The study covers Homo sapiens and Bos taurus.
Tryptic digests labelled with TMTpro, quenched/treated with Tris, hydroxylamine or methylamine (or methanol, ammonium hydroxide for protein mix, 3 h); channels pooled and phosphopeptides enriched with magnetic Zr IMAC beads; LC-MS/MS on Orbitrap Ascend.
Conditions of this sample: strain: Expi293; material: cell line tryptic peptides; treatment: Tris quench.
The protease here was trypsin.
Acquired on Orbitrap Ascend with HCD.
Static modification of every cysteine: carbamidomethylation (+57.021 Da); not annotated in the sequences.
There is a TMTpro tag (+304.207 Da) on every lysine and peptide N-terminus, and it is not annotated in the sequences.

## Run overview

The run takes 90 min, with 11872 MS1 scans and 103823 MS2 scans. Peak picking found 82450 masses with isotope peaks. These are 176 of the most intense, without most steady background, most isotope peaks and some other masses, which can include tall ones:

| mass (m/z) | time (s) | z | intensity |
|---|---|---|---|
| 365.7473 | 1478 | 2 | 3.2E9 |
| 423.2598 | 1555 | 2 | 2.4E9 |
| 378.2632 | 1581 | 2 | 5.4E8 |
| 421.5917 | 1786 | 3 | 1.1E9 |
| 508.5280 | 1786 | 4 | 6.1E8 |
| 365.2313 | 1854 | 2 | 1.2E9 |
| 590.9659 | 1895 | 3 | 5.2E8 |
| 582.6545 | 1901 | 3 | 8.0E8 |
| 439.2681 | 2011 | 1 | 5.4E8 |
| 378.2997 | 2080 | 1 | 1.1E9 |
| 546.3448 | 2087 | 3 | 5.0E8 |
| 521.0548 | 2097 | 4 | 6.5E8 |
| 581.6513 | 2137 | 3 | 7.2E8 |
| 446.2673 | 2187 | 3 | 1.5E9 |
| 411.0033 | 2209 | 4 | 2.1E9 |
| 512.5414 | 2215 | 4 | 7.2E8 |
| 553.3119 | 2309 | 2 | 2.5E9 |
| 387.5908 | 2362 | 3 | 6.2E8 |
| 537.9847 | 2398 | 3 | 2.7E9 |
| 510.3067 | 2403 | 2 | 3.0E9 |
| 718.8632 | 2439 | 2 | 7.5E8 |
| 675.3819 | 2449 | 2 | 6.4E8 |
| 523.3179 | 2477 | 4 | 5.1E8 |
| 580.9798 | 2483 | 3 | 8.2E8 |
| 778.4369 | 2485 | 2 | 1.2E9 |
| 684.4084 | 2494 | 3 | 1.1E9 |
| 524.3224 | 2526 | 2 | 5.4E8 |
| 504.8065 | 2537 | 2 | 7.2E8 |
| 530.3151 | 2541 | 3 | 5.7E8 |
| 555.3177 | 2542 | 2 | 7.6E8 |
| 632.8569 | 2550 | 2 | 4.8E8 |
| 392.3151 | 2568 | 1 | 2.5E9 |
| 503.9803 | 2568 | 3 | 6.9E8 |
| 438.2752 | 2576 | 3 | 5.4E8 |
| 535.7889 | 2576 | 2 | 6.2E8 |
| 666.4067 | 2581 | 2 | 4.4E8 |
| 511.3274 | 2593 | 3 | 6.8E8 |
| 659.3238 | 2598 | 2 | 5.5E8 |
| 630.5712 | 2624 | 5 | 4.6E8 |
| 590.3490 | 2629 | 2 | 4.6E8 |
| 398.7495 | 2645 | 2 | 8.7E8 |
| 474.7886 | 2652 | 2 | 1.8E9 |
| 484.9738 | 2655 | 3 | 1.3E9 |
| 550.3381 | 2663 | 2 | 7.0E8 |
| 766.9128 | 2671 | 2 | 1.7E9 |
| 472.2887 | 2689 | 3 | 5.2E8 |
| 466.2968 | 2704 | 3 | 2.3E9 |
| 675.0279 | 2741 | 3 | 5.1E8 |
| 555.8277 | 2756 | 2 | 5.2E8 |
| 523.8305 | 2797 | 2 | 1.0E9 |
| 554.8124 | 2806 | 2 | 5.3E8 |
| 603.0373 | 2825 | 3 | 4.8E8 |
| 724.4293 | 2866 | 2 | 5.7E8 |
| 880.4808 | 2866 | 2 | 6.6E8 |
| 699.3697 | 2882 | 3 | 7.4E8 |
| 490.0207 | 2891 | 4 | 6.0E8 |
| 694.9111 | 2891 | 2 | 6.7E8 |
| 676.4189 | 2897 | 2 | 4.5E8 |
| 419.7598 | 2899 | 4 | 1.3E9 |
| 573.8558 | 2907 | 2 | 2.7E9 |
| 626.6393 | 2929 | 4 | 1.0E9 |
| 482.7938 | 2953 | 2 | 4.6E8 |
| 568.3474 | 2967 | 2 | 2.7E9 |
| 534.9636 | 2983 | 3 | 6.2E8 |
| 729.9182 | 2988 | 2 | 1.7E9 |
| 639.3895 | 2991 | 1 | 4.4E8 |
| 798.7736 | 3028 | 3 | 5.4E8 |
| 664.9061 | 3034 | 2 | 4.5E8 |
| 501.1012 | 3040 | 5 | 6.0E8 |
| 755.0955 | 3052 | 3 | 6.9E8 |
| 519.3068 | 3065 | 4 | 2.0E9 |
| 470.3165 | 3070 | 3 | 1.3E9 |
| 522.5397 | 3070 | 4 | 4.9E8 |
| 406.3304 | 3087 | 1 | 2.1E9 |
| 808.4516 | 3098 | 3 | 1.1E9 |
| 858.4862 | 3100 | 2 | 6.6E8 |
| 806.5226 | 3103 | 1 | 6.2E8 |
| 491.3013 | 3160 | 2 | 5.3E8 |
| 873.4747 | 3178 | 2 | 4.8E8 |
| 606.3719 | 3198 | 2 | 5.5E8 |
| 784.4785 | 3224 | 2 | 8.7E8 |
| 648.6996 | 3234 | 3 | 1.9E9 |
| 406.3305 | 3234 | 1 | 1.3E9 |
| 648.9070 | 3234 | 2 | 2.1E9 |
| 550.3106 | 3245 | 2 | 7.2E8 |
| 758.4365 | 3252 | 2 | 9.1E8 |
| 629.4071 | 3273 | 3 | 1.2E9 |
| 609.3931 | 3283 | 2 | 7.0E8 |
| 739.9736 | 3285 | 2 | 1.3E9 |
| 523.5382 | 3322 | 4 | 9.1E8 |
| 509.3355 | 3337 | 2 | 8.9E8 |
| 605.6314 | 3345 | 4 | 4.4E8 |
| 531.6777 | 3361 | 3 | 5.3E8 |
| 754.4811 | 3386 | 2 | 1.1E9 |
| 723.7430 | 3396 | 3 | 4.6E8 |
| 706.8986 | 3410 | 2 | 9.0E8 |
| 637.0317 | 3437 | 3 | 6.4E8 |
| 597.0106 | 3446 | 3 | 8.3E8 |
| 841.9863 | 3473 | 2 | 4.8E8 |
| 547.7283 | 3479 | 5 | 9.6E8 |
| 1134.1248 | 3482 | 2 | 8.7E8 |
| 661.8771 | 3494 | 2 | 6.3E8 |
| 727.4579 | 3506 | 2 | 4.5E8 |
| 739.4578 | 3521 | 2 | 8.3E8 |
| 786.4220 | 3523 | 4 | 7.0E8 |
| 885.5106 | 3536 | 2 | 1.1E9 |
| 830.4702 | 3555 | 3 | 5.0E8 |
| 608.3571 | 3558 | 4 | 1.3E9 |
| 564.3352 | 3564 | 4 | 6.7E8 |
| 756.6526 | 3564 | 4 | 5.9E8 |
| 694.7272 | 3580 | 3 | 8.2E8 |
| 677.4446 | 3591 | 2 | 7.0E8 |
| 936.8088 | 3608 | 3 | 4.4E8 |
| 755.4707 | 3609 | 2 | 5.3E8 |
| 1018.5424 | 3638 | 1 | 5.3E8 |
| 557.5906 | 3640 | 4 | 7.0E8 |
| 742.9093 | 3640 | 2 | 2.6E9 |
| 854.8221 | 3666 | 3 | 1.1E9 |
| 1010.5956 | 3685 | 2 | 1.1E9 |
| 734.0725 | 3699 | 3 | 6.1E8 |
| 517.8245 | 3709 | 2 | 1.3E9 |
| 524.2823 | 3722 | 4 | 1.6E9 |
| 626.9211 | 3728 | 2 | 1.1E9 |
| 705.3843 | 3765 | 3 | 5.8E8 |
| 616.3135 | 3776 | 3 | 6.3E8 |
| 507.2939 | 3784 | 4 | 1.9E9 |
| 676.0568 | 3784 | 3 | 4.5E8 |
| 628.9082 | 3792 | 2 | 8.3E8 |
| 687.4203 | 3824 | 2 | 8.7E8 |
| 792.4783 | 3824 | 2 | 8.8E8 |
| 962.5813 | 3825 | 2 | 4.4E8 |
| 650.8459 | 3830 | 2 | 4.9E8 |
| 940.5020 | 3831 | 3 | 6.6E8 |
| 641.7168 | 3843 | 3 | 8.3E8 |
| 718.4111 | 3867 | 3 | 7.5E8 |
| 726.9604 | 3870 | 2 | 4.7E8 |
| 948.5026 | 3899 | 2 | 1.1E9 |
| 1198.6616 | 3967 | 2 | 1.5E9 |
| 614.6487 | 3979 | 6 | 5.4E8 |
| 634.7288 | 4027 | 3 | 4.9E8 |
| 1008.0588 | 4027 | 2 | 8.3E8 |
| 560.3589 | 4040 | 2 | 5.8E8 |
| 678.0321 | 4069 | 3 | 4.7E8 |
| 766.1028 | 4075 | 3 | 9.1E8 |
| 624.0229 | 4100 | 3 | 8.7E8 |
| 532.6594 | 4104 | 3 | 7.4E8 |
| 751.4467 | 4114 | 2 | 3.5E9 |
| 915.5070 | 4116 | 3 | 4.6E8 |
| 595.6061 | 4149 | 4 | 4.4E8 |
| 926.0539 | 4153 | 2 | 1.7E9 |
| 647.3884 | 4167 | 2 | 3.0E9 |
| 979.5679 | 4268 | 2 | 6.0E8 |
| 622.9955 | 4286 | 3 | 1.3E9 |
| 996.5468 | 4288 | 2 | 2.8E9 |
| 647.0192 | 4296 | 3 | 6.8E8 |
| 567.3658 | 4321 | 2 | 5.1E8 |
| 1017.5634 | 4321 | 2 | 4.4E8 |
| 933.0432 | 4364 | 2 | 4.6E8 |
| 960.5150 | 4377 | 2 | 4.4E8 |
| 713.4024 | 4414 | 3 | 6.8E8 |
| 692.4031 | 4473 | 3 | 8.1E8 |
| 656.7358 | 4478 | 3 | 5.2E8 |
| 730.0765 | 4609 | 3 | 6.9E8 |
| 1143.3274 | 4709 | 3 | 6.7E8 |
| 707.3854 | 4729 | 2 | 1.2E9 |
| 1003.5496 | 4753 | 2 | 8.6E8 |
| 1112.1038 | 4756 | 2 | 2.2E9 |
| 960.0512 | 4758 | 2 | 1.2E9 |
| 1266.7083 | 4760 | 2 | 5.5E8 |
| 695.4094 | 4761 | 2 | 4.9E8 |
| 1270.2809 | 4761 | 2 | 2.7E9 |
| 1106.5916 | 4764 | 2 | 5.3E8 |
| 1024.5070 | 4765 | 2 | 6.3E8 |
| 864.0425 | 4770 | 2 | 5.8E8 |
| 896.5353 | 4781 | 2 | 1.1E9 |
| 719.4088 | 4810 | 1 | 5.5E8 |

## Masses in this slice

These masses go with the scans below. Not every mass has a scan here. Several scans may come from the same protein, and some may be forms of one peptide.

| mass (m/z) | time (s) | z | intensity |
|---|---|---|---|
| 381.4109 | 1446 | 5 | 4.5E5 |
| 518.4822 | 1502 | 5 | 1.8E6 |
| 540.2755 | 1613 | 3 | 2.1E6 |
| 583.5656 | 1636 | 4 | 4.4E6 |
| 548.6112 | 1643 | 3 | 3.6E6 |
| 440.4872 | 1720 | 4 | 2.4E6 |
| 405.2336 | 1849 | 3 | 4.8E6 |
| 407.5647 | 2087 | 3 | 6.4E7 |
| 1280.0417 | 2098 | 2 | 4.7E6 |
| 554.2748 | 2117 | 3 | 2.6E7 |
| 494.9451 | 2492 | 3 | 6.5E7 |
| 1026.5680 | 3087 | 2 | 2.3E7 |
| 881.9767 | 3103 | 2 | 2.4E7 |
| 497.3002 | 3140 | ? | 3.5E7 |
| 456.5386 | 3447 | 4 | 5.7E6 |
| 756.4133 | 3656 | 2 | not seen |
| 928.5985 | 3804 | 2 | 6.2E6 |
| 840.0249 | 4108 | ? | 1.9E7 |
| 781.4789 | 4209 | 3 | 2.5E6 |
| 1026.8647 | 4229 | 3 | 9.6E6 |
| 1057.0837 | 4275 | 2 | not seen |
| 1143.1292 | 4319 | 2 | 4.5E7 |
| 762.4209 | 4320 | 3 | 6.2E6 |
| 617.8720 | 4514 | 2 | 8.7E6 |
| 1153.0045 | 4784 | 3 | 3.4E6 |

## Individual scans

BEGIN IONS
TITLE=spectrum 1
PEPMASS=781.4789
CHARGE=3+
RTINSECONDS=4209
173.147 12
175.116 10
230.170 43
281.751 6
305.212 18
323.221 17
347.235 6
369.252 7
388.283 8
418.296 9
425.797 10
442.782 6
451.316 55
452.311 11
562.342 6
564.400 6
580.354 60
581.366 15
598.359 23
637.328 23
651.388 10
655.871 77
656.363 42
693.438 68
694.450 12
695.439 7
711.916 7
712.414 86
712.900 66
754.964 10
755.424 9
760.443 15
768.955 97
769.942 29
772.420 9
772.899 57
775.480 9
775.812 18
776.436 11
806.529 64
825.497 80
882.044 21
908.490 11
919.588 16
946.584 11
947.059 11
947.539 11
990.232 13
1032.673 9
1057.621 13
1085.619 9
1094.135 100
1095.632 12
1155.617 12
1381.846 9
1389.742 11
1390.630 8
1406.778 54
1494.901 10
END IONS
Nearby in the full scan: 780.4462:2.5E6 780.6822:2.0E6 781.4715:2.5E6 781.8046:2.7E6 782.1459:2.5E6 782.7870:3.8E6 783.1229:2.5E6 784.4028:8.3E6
Top hit: KLTEDDLILLEK
Assignment confidence: firm, 99%
Other possibilities: nothing close
Protein: Phospholipase A-2-activating protein (PLAA, Q9Y263)
Assigned peaks: 305.212 cleaved tag, 369.252 b1²⁺, 425.797 b2²⁺, 451.316 y1, 562.342 y2-H2O, 580.354 y2, 598.359 b5²⁺, 655.871 b6²⁺, 693.438 y3, 712.414 b7²⁺, 760.443 b8-NH3²⁺, 768.955 b8²⁺, 775.480 p-H2O³⁺, 775.812 p-NH3³⁺, 806.529 y4, 825.497 b9²⁺, 882.044 b10²⁺, 1032.673 y6, 1406.778 b7-NH3

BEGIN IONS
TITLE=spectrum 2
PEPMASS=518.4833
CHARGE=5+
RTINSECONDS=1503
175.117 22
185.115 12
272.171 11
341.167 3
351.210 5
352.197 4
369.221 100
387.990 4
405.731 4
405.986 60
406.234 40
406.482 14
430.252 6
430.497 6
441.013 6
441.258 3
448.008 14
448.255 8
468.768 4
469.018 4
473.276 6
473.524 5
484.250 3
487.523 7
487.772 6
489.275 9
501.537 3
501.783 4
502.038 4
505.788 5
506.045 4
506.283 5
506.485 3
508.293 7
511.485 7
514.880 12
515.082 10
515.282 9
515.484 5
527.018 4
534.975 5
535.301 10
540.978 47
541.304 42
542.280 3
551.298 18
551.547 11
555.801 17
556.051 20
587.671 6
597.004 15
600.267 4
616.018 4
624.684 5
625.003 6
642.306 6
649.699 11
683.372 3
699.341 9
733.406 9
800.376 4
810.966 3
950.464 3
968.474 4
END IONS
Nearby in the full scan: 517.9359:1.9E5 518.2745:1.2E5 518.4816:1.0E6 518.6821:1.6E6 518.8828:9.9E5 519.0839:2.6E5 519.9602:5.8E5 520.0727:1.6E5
Top hit: TRRPKEEDPATGTGDPPR
Assignment confidence: firm, 99%
Other possibilities: nothing close
Protein: Ubiquitin carboxyl-terminal hydrolase 5 (USP5, P45974)
Assigned peaks: 175.117 y1, 185.115 y3²⁺, 272.171 y2, 341.167 y7-H2O²⁺, 351.210 y3-H2O, 352.197 y3-NH3, 369.221 y3, 484.250 y4, 514.880 p-H2O⁵⁺, 515.082 p-NH3⁵⁺, 515.282 p-NH3⁵⁺ isotope, 515.484 p-NH3⁵⁺ 2nd isotope, 540.978 b8³⁺, 597.004 b10³⁺, 642.306 y6, 649.699 b12³⁺, 683.372 b13³⁺, 699.341 y7, 800.376 y8, 810.966 b8²⁺, 950.464 y10-H2O, 968.474 y10

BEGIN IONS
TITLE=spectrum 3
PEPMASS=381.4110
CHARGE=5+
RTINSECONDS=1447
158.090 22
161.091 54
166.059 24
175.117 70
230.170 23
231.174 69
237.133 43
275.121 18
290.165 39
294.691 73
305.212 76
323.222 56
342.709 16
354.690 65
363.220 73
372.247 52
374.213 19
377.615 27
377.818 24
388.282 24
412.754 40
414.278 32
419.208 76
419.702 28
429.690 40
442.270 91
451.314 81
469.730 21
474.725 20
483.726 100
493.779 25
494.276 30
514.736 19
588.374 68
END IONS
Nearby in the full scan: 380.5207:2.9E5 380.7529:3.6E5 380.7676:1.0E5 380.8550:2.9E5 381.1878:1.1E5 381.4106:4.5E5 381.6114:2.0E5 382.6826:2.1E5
Top hit: HHEEEIVHHK
Assignment confidence: firm, 99%
Other possibilities: nothing close
Protein: ATPase inhibitor, mitochondrial (ATP5IF1, Q9UII2)
Assigned peaks: 237.133 internal VH, 275.121 internal HH, 290.165 b2²⁺, 294.691 y2²⁺, 305.212 cleaved tag, 354.690 b3²⁺, 363.220 y3²⁺, 412.754 y4²⁺, 414.278 a1, 419.208 b4²⁺, 442.270 b1, 451.314 y1, 474.725 b5-H2O²⁺, 483.726 b5²⁺, 588.374 y2

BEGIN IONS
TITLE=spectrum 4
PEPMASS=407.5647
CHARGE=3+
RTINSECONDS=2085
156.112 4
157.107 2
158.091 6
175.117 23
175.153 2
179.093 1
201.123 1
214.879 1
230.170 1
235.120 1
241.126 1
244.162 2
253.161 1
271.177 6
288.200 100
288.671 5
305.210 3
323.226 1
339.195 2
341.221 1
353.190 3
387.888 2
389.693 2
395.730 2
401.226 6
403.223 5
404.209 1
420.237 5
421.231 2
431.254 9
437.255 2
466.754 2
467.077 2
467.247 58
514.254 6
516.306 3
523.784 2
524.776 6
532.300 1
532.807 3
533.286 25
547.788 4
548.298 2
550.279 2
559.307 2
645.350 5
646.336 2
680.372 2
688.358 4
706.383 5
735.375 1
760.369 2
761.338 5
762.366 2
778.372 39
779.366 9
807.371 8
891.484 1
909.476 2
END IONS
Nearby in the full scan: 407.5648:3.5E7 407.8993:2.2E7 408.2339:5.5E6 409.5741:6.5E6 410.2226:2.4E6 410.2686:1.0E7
Top hit: DRELDLR
Assignment confidence: firm, 99%
Other possibilities: nothing close
Protein: U2 small nuclear ribonucleoprotein A' (SNRPA1, P09661)
Assigned peaks: 157.107 y1-H2O, 158.091 y1-NH3, 175.117 y1, 271.177 y2-NH3, 288.200 y2, 288.671 b2²⁺, 305.210 cleaved tag, 353.190 b3²⁺, 401.226 y6²⁺, 403.223 y3, 420.237 b1, 467.247 b5²⁺, 514.254 internal RELD, 516.306 y4, 523.784 b6²⁺, 559.307 b2-NH3, 645.350 y5, 688.358 b3-NH3

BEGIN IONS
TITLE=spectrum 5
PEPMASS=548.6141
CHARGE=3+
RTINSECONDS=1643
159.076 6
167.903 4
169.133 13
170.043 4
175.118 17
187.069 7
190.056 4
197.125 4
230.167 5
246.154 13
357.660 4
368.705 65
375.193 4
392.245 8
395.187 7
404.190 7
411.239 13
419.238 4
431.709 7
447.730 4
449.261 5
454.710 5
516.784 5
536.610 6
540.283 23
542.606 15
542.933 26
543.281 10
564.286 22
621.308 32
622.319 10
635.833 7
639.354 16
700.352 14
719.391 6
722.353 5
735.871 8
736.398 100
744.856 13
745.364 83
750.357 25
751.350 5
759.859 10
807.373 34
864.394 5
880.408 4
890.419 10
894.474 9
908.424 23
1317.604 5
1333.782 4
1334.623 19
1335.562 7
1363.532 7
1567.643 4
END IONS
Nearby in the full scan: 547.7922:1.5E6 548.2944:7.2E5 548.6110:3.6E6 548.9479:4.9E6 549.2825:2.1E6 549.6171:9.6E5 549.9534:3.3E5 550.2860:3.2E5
Top hit: SGDGEGTPVEHVR
Assignment confidence: firm, 99%
Other possibilities: nothing close
Protein: Cytoplasmic FMR1-interacting protein 1 (CYFIP1, Q7L576)
Assigned peaks: 159.076 internal GT, 169.133 internal PV-CO, 175.118 y1, 187.069 internal GE, 197.125 internal PV, 368.705 y6²⁺, 392.245 b1, 411.239 y3, 419.238 y7²⁺, 449.261 b2, 540.283 y4, 542.606 p-H2O³⁺, 542.933 p-NH3³⁺, 564.286 b3, 621.308 b4, 622.319 y5-NH3, 639.354 y5, 719.391 y6-NH3, 722.353 a5, 736.398 y6, 750.357 b5, 807.373 b6, 890.419 b7-H2O, 894.474 y8, 908.424 b7

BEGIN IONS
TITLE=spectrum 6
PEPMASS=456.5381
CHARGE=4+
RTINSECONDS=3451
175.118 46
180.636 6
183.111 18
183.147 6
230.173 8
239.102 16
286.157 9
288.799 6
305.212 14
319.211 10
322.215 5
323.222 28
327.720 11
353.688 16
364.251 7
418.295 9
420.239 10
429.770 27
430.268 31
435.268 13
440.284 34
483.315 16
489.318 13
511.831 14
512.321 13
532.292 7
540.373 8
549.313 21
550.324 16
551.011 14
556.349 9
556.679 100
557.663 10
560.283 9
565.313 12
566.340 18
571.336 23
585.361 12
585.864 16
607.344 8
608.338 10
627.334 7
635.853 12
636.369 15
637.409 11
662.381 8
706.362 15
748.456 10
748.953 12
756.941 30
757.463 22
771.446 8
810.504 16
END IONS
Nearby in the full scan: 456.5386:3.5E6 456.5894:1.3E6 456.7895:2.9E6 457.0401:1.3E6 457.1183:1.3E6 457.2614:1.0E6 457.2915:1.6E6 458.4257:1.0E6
Top hit: KLDGFPLLRR
Assignment confidence: good, 90%
Other possibilities: nothing close
Protein: U2 small nuclear ribonucleoprotein A' (SNRPA1, P09661)
Assigned peaks: 175.118 y1, 305.212 cleaved tag, 319.211 y5-NH3²⁺, 327.720 y5²⁺, 429.770 y7²⁺, 483.315 b3²⁺, 511.831 b4²⁺, 585.361 b5²⁺, 585.864 b5²⁺ isotope, 637.409 y5-NH3

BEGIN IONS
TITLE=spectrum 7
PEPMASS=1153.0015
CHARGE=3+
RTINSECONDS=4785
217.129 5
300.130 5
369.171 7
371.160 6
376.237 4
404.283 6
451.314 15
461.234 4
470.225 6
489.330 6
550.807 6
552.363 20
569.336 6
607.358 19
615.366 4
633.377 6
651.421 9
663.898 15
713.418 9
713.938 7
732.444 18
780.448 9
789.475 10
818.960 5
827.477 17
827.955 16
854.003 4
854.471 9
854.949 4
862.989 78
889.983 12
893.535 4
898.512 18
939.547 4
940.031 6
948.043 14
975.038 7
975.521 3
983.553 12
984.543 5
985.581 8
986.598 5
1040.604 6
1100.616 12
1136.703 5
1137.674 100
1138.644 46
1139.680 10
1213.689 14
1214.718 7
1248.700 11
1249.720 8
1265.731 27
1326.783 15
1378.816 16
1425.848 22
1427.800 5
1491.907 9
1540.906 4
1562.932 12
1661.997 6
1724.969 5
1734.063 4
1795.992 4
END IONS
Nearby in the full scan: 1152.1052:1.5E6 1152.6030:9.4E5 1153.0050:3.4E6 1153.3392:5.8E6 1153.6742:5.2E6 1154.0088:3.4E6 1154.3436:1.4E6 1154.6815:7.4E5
Top hit: ALGSVGPVDLLVNNAAVALLQPFLEVTK
Assignment confidence: firm, 99%
Other possibilities: nothing close
Protein: L-xylulose reductase (DCXR, Q7Z4W1)
Assigned peaks: 300.130 internal NNA, 369.171 internal GPVD, 451.314 y1, 489.330 b2, 552.363 y2, 569.336 y7²⁺, 615.366 b4-H2O, 633.377 b4, 651.421 y3, 732.444 b5, 789.475 b6, 893.535 y14-H2O²⁺, 985.581 b8, 1040.604 y6, 1100.616 b9, 1137.674 y7, 1213.689 b10, 1248.700 y8-NH3, 1265.731 y8, 1326.783 b11, 1378.816 y9, 1425.848 b12, 1491.907 y10, 1562.932 y11, 1661.997 y12, 1724.969 b15, 1795.992 b16

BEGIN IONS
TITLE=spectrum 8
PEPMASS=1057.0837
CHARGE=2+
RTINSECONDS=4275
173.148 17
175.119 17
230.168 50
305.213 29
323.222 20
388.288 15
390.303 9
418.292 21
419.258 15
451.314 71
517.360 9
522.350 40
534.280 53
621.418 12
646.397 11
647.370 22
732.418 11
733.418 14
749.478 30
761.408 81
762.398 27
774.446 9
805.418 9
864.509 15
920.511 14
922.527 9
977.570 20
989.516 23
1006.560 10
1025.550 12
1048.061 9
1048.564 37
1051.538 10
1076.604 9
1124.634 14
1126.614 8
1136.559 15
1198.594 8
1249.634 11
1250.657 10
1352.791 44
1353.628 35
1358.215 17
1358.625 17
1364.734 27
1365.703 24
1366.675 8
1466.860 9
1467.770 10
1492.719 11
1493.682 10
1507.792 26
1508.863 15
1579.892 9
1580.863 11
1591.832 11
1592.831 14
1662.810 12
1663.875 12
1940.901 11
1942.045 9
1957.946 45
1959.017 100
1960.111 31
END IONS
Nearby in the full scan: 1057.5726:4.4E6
Top hit: NDLNPMFLDQVAK
Assignment confidence: good, 90%
Other possibilities: nothing close
Protein: Phospholipase A-2-activating protein (PLAA, Q9Y263)
Assigned peaks: 305.213 cleaved tag, 419.258 b1, 451.314 y1, 522.350 y2, 534.280 b2, 621.418 y3, 647.370 b3, 749.478 y4, 761.408 b4, 864.509 y5, 977.570 y6, 989.516 b6, 1048.061 p-H2O²⁺, 1048.564 p-NH3²⁺, 1124.634 y7, 1136.559 b7, 1249.634 b8, 1492.719 b10, 1579.892 y11, 1591.832 b11, 1592.831 b11 isotope, 1662.810 b12

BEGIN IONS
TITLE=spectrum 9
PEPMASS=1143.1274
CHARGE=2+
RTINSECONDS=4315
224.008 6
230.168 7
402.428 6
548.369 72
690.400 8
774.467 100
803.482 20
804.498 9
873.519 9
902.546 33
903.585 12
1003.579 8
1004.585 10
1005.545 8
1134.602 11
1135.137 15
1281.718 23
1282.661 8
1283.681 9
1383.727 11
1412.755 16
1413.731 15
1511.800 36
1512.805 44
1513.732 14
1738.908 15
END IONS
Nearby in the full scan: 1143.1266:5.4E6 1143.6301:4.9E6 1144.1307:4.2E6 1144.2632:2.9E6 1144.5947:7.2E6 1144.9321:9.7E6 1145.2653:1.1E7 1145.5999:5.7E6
Top hit: GINTLVTYDMVPEPK
Assignment confidence: firm, 99%
Other possibilities: nothing close
Protein: Cytochrome c oxidase subunit 5A, mitochondrial (COX5A, P20674)
Assigned peaks: 548.369 y2, 690.400 b4, 774.467 y4, 803.482 b5, 873.519 y5, 902.546 b6, 1004.585 y6, 1134.602 p-NH3²⁺, 1281.718 b9, 1282.661 y8, 1383.727 y9, 1412.755 b10, 1511.800 b11, 1512.805 b11 isotope

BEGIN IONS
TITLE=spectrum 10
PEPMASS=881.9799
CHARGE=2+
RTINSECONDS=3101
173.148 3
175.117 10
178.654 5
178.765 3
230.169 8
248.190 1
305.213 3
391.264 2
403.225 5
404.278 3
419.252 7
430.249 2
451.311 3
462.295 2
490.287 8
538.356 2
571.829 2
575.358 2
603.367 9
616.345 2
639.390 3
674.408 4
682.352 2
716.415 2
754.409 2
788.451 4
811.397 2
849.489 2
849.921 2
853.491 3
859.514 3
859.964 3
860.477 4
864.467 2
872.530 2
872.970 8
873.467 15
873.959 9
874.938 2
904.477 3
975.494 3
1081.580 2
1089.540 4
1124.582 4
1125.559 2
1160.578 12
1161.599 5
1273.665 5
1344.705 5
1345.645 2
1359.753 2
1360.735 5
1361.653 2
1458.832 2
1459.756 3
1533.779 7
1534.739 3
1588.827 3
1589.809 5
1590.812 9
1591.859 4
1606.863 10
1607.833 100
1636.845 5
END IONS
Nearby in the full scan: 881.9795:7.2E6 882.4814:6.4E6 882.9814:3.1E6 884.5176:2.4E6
Top hit: NAIANASTLAEVER
Assignment confidence: firm, 99%
Other possibilities: nothing close
Protein: U2 small nuclear ribonucleoprotein A' (SNRPA1, P09661)
Assigned peaks: 175.117 y1, 305.213 cleaved tag, 391.264 a1, 403.225 y3, 419.252 b1, 462.295 a2, 490.287 b2, 603.367 b3, 674.408 b4, 788.451 b5, 872.970 p-H2O²⁺, 873.467 p-NH3²⁺, 904.477 y8, 975.494 y9, 1089.540 y10, 1160.578 y11, 1273.665 y12, 1344.705 y13, 1360.735 b11, 1588.827 b13

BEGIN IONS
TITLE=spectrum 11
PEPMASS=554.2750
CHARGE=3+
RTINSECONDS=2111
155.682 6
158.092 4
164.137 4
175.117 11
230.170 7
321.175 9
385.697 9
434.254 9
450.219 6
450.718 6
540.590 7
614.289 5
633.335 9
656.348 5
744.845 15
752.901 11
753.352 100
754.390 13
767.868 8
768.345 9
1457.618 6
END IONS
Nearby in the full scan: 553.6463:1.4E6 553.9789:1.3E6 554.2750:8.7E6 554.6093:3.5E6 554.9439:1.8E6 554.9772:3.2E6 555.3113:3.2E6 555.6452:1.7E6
Top hit: EQAEEERYFR
Assignment confidence: firm, 99%
Other possibilities: nothing close
Protein: ATPase inhibitor, mitochondrial (ATP5IF1, Q9UII2)
Assigned peaks: 158.092 y1-NH3, 175.117 y1, 321.175 y4²⁺, 385.697 y5²⁺, 434.254 b1, 450.219 y6²⁺, 450.718 y6²⁺ isotope, 614.289 y9²⁺, 753.352 y5-NH3

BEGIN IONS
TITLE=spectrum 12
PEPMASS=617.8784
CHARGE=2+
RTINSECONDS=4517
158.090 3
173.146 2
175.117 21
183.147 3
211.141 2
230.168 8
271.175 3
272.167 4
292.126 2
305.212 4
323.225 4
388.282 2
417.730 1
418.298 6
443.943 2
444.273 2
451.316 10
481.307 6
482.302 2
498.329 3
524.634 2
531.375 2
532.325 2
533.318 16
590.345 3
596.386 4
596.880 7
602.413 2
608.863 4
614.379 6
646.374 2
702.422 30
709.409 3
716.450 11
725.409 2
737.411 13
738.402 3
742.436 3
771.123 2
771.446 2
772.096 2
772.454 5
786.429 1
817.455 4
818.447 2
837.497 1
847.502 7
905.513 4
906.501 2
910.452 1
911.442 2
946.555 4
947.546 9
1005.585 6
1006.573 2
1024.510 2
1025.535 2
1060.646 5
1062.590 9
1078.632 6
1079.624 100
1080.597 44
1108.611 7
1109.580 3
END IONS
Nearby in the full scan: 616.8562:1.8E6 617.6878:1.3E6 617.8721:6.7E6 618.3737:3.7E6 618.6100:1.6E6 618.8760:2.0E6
Top hit: LDGFPLLR
Assignment confidence: good, 90%
Other possibilities: nothing close
Protein: U2 small nuclear ribonucleoprotein A' (SNRPA1, P09661)
Assigned peaks: 158.090 y1-NH3, 175.117 y1, 271.175 y2-NH3, 305.212 cleaved tag, 418.298 b1, 481.307 y4-NH3, 498.329 y4, 533.318 b2, 590.345 b3, 608.863 p-H2O²⁺, 702.422 y6, 737.411 b4, 817.455 y7, 947.546 b6, 1060.646 b7

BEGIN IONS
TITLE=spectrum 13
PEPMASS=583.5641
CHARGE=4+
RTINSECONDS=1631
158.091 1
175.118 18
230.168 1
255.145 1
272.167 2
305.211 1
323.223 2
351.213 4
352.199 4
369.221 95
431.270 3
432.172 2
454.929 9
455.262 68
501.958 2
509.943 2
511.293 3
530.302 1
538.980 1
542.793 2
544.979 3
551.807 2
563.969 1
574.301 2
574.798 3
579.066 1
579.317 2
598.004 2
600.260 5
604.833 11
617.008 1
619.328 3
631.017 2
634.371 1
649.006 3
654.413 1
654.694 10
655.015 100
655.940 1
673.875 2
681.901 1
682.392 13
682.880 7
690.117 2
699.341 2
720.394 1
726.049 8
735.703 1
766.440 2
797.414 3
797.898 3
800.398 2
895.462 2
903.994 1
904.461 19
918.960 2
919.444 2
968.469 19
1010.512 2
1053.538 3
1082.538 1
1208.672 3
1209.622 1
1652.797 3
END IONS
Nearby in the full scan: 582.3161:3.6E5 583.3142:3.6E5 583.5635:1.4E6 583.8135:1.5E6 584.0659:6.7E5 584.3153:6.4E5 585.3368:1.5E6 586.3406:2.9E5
Compared with scan 2, the neutral mass is about 257.15 Da lighter. Shared peaks include scan 2's y1, y2, y3, y7 and y10. Moved by the same mass, divided by the ion's charge: that scan's b8²⁺ to 682.392 (b6²⁺ here), b8³⁺ to 455.262 (b6³⁺ here), b10³⁺ to 511.293 (b8³⁺ here).
Top hit: RPKEEDPATGTGDPPR
Assignment confidence: good, 90%
Other possibilities: nothing close
Protein: Ubiquitin carboxyl-terminal hydrolase 5 (USP5, P45974)
Assigned peaks: 158.091 y1-NH3, 175.118 y1, 255.145 y2-NH3, 272.167 y2, 305.211 cleaved tag, 351.213 y3-H2O, 352.199 y3-NH3, 369.221 y3, 455.262 b6³⁺, 511.293 b8³⁺, 544.979 b9³⁺, 579.066 p-H2O⁴⁺, 579.317 p-NH3⁴⁺, 655.015 b13³⁺, 673.875 b6-NH3²⁺, 682.392 b6²⁺, 699.341 y7, 766.440 b8²⁺, 800.398 y8, 968.469 y10

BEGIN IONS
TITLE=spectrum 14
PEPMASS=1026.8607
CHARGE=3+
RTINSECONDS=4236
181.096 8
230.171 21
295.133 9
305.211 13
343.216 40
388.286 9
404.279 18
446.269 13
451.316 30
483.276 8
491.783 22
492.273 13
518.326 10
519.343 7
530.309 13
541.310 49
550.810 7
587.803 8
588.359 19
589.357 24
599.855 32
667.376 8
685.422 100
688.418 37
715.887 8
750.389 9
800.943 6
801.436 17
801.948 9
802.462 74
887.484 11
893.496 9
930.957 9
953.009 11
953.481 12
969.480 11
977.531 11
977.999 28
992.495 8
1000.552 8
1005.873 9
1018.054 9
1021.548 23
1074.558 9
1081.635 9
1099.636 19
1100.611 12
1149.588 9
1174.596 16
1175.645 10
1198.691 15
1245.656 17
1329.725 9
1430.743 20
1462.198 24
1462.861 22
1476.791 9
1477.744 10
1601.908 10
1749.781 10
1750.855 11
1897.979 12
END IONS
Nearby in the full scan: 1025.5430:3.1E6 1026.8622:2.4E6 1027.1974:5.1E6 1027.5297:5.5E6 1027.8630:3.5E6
Top hit: VNAVNPTVVMTSMGQATWSDPHK
Assignment confidence: firm, 99%
Other possibilities: nothing close
Protein: L-xylulose reductase (DCXR, Q7Z4W1)
Assigned peaks: 305.211 cleaved tag, 343.216 y3²⁺, 404.279 b1, 451.316 y1, 518.326 b2, 587.803 y7²⁺, 589.357 b3, 685.422 y3, 688.418 b4, 802.462 b5, 887.484 y5, 1000.552 b7, 1081.635 b8-H2O, 1099.636 b8, 1174.596 y7, 1198.691 b9, 1245.656 y8, 1329.725 b10, 1430.743 y10

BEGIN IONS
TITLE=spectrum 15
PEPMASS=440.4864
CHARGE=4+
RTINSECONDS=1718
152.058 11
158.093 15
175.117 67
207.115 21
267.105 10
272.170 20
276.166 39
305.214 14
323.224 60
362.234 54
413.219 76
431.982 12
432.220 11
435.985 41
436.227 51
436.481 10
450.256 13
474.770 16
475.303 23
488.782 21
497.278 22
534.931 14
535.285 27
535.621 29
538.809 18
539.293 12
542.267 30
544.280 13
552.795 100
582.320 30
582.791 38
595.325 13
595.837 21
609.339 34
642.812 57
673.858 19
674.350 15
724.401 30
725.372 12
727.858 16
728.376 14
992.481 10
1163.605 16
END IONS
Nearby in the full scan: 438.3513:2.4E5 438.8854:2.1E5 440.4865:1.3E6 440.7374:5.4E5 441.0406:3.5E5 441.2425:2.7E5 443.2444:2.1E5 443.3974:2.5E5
Top hit: GLSEREQLEHTR
Assignment confidence: firm, 99%
Other possibilities: nothing close
Protein: Chromodomain-helicase-DNA-binding protein 1 (CHD1, O14646)
Assigned peaks: 158.093 y1-NH3, 175.117 y1, 207.115 y3²⁺, 267.105 internal EH, 276.166 y2, 305.214 cleaved tag, 362.234 b1, 413.219 y3, 435.985 p-H2O⁴⁺, 436.227 p-NH3⁴⁺, 436.481 p-NH3⁴⁺ isotope, 542.267 y4, 544.280 b7-NH3²⁺, 552.795 b7²⁺, 609.339 b8²⁺, 642.812 y10²⁺, 673.858 b9²⁺

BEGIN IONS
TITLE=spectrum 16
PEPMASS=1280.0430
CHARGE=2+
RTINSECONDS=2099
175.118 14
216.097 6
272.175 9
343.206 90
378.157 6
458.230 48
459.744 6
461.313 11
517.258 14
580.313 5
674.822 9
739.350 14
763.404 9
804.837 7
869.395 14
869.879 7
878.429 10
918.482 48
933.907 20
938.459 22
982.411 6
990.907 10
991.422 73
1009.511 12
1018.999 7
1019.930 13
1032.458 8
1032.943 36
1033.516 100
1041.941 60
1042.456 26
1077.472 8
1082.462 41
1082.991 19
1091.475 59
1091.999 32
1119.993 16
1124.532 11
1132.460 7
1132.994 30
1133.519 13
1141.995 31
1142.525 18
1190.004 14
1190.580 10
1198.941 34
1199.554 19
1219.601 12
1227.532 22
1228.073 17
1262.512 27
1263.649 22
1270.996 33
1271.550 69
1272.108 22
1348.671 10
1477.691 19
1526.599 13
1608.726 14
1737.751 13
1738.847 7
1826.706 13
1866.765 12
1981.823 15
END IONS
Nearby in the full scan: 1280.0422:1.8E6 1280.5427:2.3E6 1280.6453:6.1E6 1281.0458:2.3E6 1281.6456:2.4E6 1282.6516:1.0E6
Top hit: RSGPTDDGEEEMEEDTVTNGS
Assignment confidence: firm, 99%
Other possibilities: nothing close
Protein: U2 small nuclear ribonucleoprotein A' (SNRPA1, P09661)
Assigned peaks: 216.097 internal TN, 378.157 y4, 461.313 b1, 674.822 b10²⁺, 739.350 b11²⁺, 869.395 b13²⁺, 918.482 b6, 933.907 b14²⁺, 982.411 b15-H2O²⁺, 991.422 b15²⁺, 1032.943 b16-H2O²⁺, 1033.516 b7, 1041.941 b16²⁺, 1082.462 b17-H2O²⁺, 1091.475 b17²⁺, 1132.994 b18-H2O²⁺, 1141.995 b18²⁺, 1190.004 b19-H2O²⁺, 1219.601 b9, 1227.532 b20²⁺, 1271.550 p-NH3²⁺, 1477.691 b11, 1526.599 y14, 1608.726 b12, 1737.751 b13, 1866.765 b14, 1981.823 b15

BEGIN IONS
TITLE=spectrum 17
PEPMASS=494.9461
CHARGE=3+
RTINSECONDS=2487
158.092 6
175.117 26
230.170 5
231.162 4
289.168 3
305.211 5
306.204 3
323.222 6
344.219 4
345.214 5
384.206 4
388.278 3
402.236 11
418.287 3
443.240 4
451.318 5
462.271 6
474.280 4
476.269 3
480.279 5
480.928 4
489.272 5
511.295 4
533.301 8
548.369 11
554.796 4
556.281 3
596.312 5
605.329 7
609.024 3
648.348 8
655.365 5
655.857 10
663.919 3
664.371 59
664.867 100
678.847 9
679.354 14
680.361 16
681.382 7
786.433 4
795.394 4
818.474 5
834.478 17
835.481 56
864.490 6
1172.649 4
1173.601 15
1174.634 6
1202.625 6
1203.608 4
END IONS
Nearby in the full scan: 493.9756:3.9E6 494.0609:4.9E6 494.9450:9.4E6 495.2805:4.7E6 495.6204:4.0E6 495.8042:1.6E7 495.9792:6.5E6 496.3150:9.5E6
Top hit: RLNDFASTVR
Assignment confidence: firm, 99%
Other possibilities: nothing close
Protein: Cytochrome c oxidase subunit 5A, mitochondrial (COX5A, P20674)
Assigned peaks: 158.092 y1-NH3, 175.117 y1, 231.162 b1²⁺, 305.211 cleaved tag, 402.236 b4²⁺, 462.271 y4, 489.272 p-NH3³⁺, 511.295 b6²⁺, 533.301 y5, 554.796 b7²⁺, 596.312 b8-H2O²⁺, 605.329 b8²⁺, 680.361 y6, 786.433 b4-NH3, 795.394 y7

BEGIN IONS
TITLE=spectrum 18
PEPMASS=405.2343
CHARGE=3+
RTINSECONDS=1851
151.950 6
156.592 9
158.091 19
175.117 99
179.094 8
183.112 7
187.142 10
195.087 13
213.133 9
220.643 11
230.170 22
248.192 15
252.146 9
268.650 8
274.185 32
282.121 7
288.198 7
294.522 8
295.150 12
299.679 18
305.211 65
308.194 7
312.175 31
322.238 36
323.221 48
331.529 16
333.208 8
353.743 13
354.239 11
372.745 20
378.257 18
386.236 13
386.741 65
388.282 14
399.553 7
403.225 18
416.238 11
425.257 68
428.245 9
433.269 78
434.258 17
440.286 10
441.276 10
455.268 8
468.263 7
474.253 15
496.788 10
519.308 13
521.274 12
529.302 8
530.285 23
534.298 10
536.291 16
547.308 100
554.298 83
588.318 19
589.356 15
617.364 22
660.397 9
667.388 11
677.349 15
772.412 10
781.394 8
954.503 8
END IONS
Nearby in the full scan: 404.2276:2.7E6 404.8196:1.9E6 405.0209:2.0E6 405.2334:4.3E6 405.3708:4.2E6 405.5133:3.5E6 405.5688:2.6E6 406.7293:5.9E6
Top hit: QNLEIHR
Assignment confidence: firm, 99%
Other possibilities: nothing close
Protein: RNA-binding protein 10 (RBM10, P98175) (or a close relative)
Assigned peaks: 156.592 y2²⁺, 158.091 y1-NH3, 175.117 y1, 213.133 y3²⁺, 268.650 y4-H2O²⁺, 295.150 y2-NH3, 305.211 cleaved tag, 312.175 y2, 399.553 p-NH3³⁺, 425.257 y3, 433.269 b1, 529.302 b2-H2O, 530.285 b2-NH3, 536.291 y4-H2O, 547.308 b2, 554.298 y4, 660.397 b3, 667.388 y5, 772.412 b4-NH3

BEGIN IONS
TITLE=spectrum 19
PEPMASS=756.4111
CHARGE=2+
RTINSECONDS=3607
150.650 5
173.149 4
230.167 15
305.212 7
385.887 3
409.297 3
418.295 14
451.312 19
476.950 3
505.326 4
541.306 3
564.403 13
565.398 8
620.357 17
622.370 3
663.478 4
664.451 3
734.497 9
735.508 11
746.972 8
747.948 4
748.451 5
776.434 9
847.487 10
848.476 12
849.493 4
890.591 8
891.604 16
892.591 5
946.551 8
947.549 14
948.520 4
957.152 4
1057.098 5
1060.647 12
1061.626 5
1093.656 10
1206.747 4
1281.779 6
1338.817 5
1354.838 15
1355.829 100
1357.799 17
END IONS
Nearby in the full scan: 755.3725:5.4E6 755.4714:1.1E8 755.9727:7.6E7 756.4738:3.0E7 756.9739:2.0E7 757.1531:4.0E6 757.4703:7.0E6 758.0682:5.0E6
Top hit: not identified

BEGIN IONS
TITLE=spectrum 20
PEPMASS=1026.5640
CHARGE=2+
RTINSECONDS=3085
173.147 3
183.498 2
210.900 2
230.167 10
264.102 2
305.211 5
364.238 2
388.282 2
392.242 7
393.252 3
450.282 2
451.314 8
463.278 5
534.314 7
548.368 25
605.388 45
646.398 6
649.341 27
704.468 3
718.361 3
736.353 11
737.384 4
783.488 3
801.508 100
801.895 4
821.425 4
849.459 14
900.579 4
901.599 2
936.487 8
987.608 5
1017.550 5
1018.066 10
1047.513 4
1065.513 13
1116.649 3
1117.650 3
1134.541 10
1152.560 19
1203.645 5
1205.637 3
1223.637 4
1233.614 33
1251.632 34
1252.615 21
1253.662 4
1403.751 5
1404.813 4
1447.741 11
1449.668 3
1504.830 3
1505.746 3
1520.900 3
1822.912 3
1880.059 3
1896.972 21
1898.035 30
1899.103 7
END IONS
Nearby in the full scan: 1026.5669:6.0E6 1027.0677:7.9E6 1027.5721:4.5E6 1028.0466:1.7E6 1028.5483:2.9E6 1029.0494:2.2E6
Top hit: SAADSISESVPVGPK
Assignment confidence: firm, 99%
Other possibilities: nothing close
Protein: Ubiquitin carboxyl-terminal hydrolase 5 (USP5, P45974)
Assigned peaks: 305.211 cleaved tag, 392.242 b1, 451.314 y1, 463.278 b2, 534.314 b3, 548.368 y2, 605.388 y3, 649.341 b4, 718.361 b5-H2O, 801.508 y5, 849.459 b6, 900.579 y6, 936.487 b7, 987.608 y7, 1017.550 p-H2O²⁺, 1018.066 p-NH3²⁺, 1047.513 b8-H2O, 1116.649 y8, 1117.650 y8 isotope, 1134.541 b9-H2O, 1152.560 b9, 1223.637 a10, 1233.614 b10-H2O, 1251.632 b10, 1447.741 b12

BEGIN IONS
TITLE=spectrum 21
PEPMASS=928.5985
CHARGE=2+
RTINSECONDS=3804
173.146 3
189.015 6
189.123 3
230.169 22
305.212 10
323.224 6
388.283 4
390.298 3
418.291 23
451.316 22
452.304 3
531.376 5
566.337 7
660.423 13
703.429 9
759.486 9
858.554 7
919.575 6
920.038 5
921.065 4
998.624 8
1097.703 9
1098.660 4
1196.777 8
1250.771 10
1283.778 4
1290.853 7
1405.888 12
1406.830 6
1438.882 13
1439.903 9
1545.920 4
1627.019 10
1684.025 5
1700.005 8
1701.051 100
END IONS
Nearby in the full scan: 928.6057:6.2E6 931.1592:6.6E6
Top hit: ILEVVKDK
Assignment confidence: firm, 99%
Other possibilities: nothing close
Protein: Cytochrome c oxidase subunit 5A, mitochondrial (COX5A, P20674)
Assigned peaks: 305.212 cleaved tag, 390.298 a1, 418.291 b1, 451.316 y1, 531.376 b2, 566.337 y2, 660.423 b3, 703.429 b7²⁺, 759.486 b4, 858.554 b5, 919.575 p-H2O²⁺, 998.624 y3, 1097.703 y4, 1196.777 y5, 1290.853 b6, 1405.888 b7, 1438.882 y7

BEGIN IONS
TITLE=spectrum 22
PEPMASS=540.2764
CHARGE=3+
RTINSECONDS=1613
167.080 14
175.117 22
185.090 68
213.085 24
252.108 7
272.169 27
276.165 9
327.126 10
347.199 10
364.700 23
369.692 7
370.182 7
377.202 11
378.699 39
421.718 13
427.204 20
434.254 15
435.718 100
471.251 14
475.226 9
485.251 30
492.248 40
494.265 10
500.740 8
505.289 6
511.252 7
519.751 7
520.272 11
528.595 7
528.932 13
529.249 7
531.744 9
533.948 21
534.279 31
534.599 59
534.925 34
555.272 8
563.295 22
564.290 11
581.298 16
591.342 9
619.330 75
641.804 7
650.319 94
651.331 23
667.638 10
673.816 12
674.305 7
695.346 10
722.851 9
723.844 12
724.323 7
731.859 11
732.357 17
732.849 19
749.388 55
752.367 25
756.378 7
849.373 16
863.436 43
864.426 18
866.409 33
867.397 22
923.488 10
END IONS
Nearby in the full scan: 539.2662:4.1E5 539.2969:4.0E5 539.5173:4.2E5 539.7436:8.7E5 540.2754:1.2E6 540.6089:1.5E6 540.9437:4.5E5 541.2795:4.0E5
Top hit: EANHNVSAPYGR
Assignment confidence: firm, 99%
Other possibilities: nothing close
Protein: Cytoplasmic FMR1-interacting protein 1 (CYFIP1, Q7L576) (or a close relative)
Assigned peaks: 175.117 y1, 252.108 internal NH, 369.692 b4-H2O²⁺, 370.182 b4-NH3²⁺, 378.699 b4²⁺, 427.204 b5-NH3²⁺, 434.254 b1, 435.718 b5²⁺, 475.226 y4-NH3, 485.251 b6²⁺, 492.248 y4, 500.740 y9²⁺, 505.289 b2, 534.279 p-H2O³⁺, 534.599 p-NH3³⁺, 555.272 b8-H2O²⁺, 563.295 y5, 564.290 b8²⁺, 591.342 a3, 619.330 b3, 650.319 y6, 722.851 b11²⁺, 732.357 y7-NH3, 749.388 y7, 756.378 b4, 863.436 y8

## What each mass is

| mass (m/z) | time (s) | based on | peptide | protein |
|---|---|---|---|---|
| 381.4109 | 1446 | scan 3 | HHEEEIVHHK | ATP5IF1 |
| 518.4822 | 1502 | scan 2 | TRRPKEEDPATGTGDPPR | USP5 |
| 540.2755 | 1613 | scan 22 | EANHNVSAPYGR | CYFIP1 (or a close relative) |
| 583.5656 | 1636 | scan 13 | RPKEEDPATGTGDPPR | USP5 |
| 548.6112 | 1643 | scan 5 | SGDGEGTPVEHVR | CYFIP1 |
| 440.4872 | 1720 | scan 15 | GLSEREQLEHTR | CHD1 |
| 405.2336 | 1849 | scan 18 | QNLEIHR | RBM10 (or a close relative) |
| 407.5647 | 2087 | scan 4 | DRELDLR | SNRPA1 |
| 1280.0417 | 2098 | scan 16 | RSGPTDDGEEEMEEDTVTNGS | SNRPA1 |
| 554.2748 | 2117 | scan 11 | EQAEEERYFR | ATP5IF1 |
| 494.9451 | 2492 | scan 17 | RLNDFASTVR | COX5A |
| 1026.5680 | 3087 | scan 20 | SAADSISESVPVGPK | USP5 |
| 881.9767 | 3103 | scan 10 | NAIANASTLAEVER | SNRPA1 |
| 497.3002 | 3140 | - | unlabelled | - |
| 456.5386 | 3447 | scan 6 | KLDGFPLLRR | SNRPA1 |
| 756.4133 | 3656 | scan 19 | unlabelled | - |
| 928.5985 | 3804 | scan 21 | ILEVVKDK | COX5A |
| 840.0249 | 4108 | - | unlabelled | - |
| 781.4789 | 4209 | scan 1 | KLTEDDLILLEK | PLAA |
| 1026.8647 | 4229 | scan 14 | VNAVNPTVVMTSMGQATWSDPHK | DCXR |
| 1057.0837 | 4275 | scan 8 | NDLNPMFLDQVAK | PLAA |
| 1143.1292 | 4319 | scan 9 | GINTLVTYDMVPEPK | COX5A |
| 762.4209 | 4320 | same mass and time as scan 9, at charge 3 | GINTLVTYDMVPEPK | COX5A |
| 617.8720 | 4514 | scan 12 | LDGFPLLR | SNRPA1 |
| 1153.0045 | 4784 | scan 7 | ALGSVGPVDLLVNNAAVALLQPFLEVTK | DCXR |

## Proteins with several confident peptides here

- Scans 1 and 8: 2 peptides of Phospholipase A-2-activating protein (PLAA, Q9Y263). These scans cover residues 437-449 and 567-578 of its 795 residues.
- Scans 2, 13 and 20: 3 peptides of Ubiquitin carboxyl-terminal hydrolase 5 (USP5, P45974). These scans cover residues 76-93 and 779-793 of its 858 residues.
- Scans 3 and 11: 2 peptides of ATPase inhibitor, mitochondrial (ATP5IF1, Q9UII2). These scans cover residues 51-60 and 73-82 of its 106 residues.
- Scans 4, 6, 10, 12 and 16: 5 peptides of U2 small nuclear ribonucleoprotein A' (SNRPA1, P09661). These scans cover residues 21-27, 56-65, 206-219 and 235-255 of its 255 residues.
- Scans 5 and 22: 2 peptides of Cytoplasmic FMR1-interacting protein 1 (CYFIP1, Q7L576). These scans cover residues 827-838 and 1228-1240 of its 1253 residues. 1 of the peptides could also come from a close relative.
- Scans 7 and 14: 2 peptides of L-xylulose reductase (DCXR, Q7Z4W1). These scans cover residues 70-97 and 174-196 of its 244 residues.
- Scans 9, 17 and 21: 3 peptides of Cytochrome c oxidase subunit 5A, mitochondrial (COX5A, P20674). These scans cover residues 73-87 and 98-115 of its 150 residues.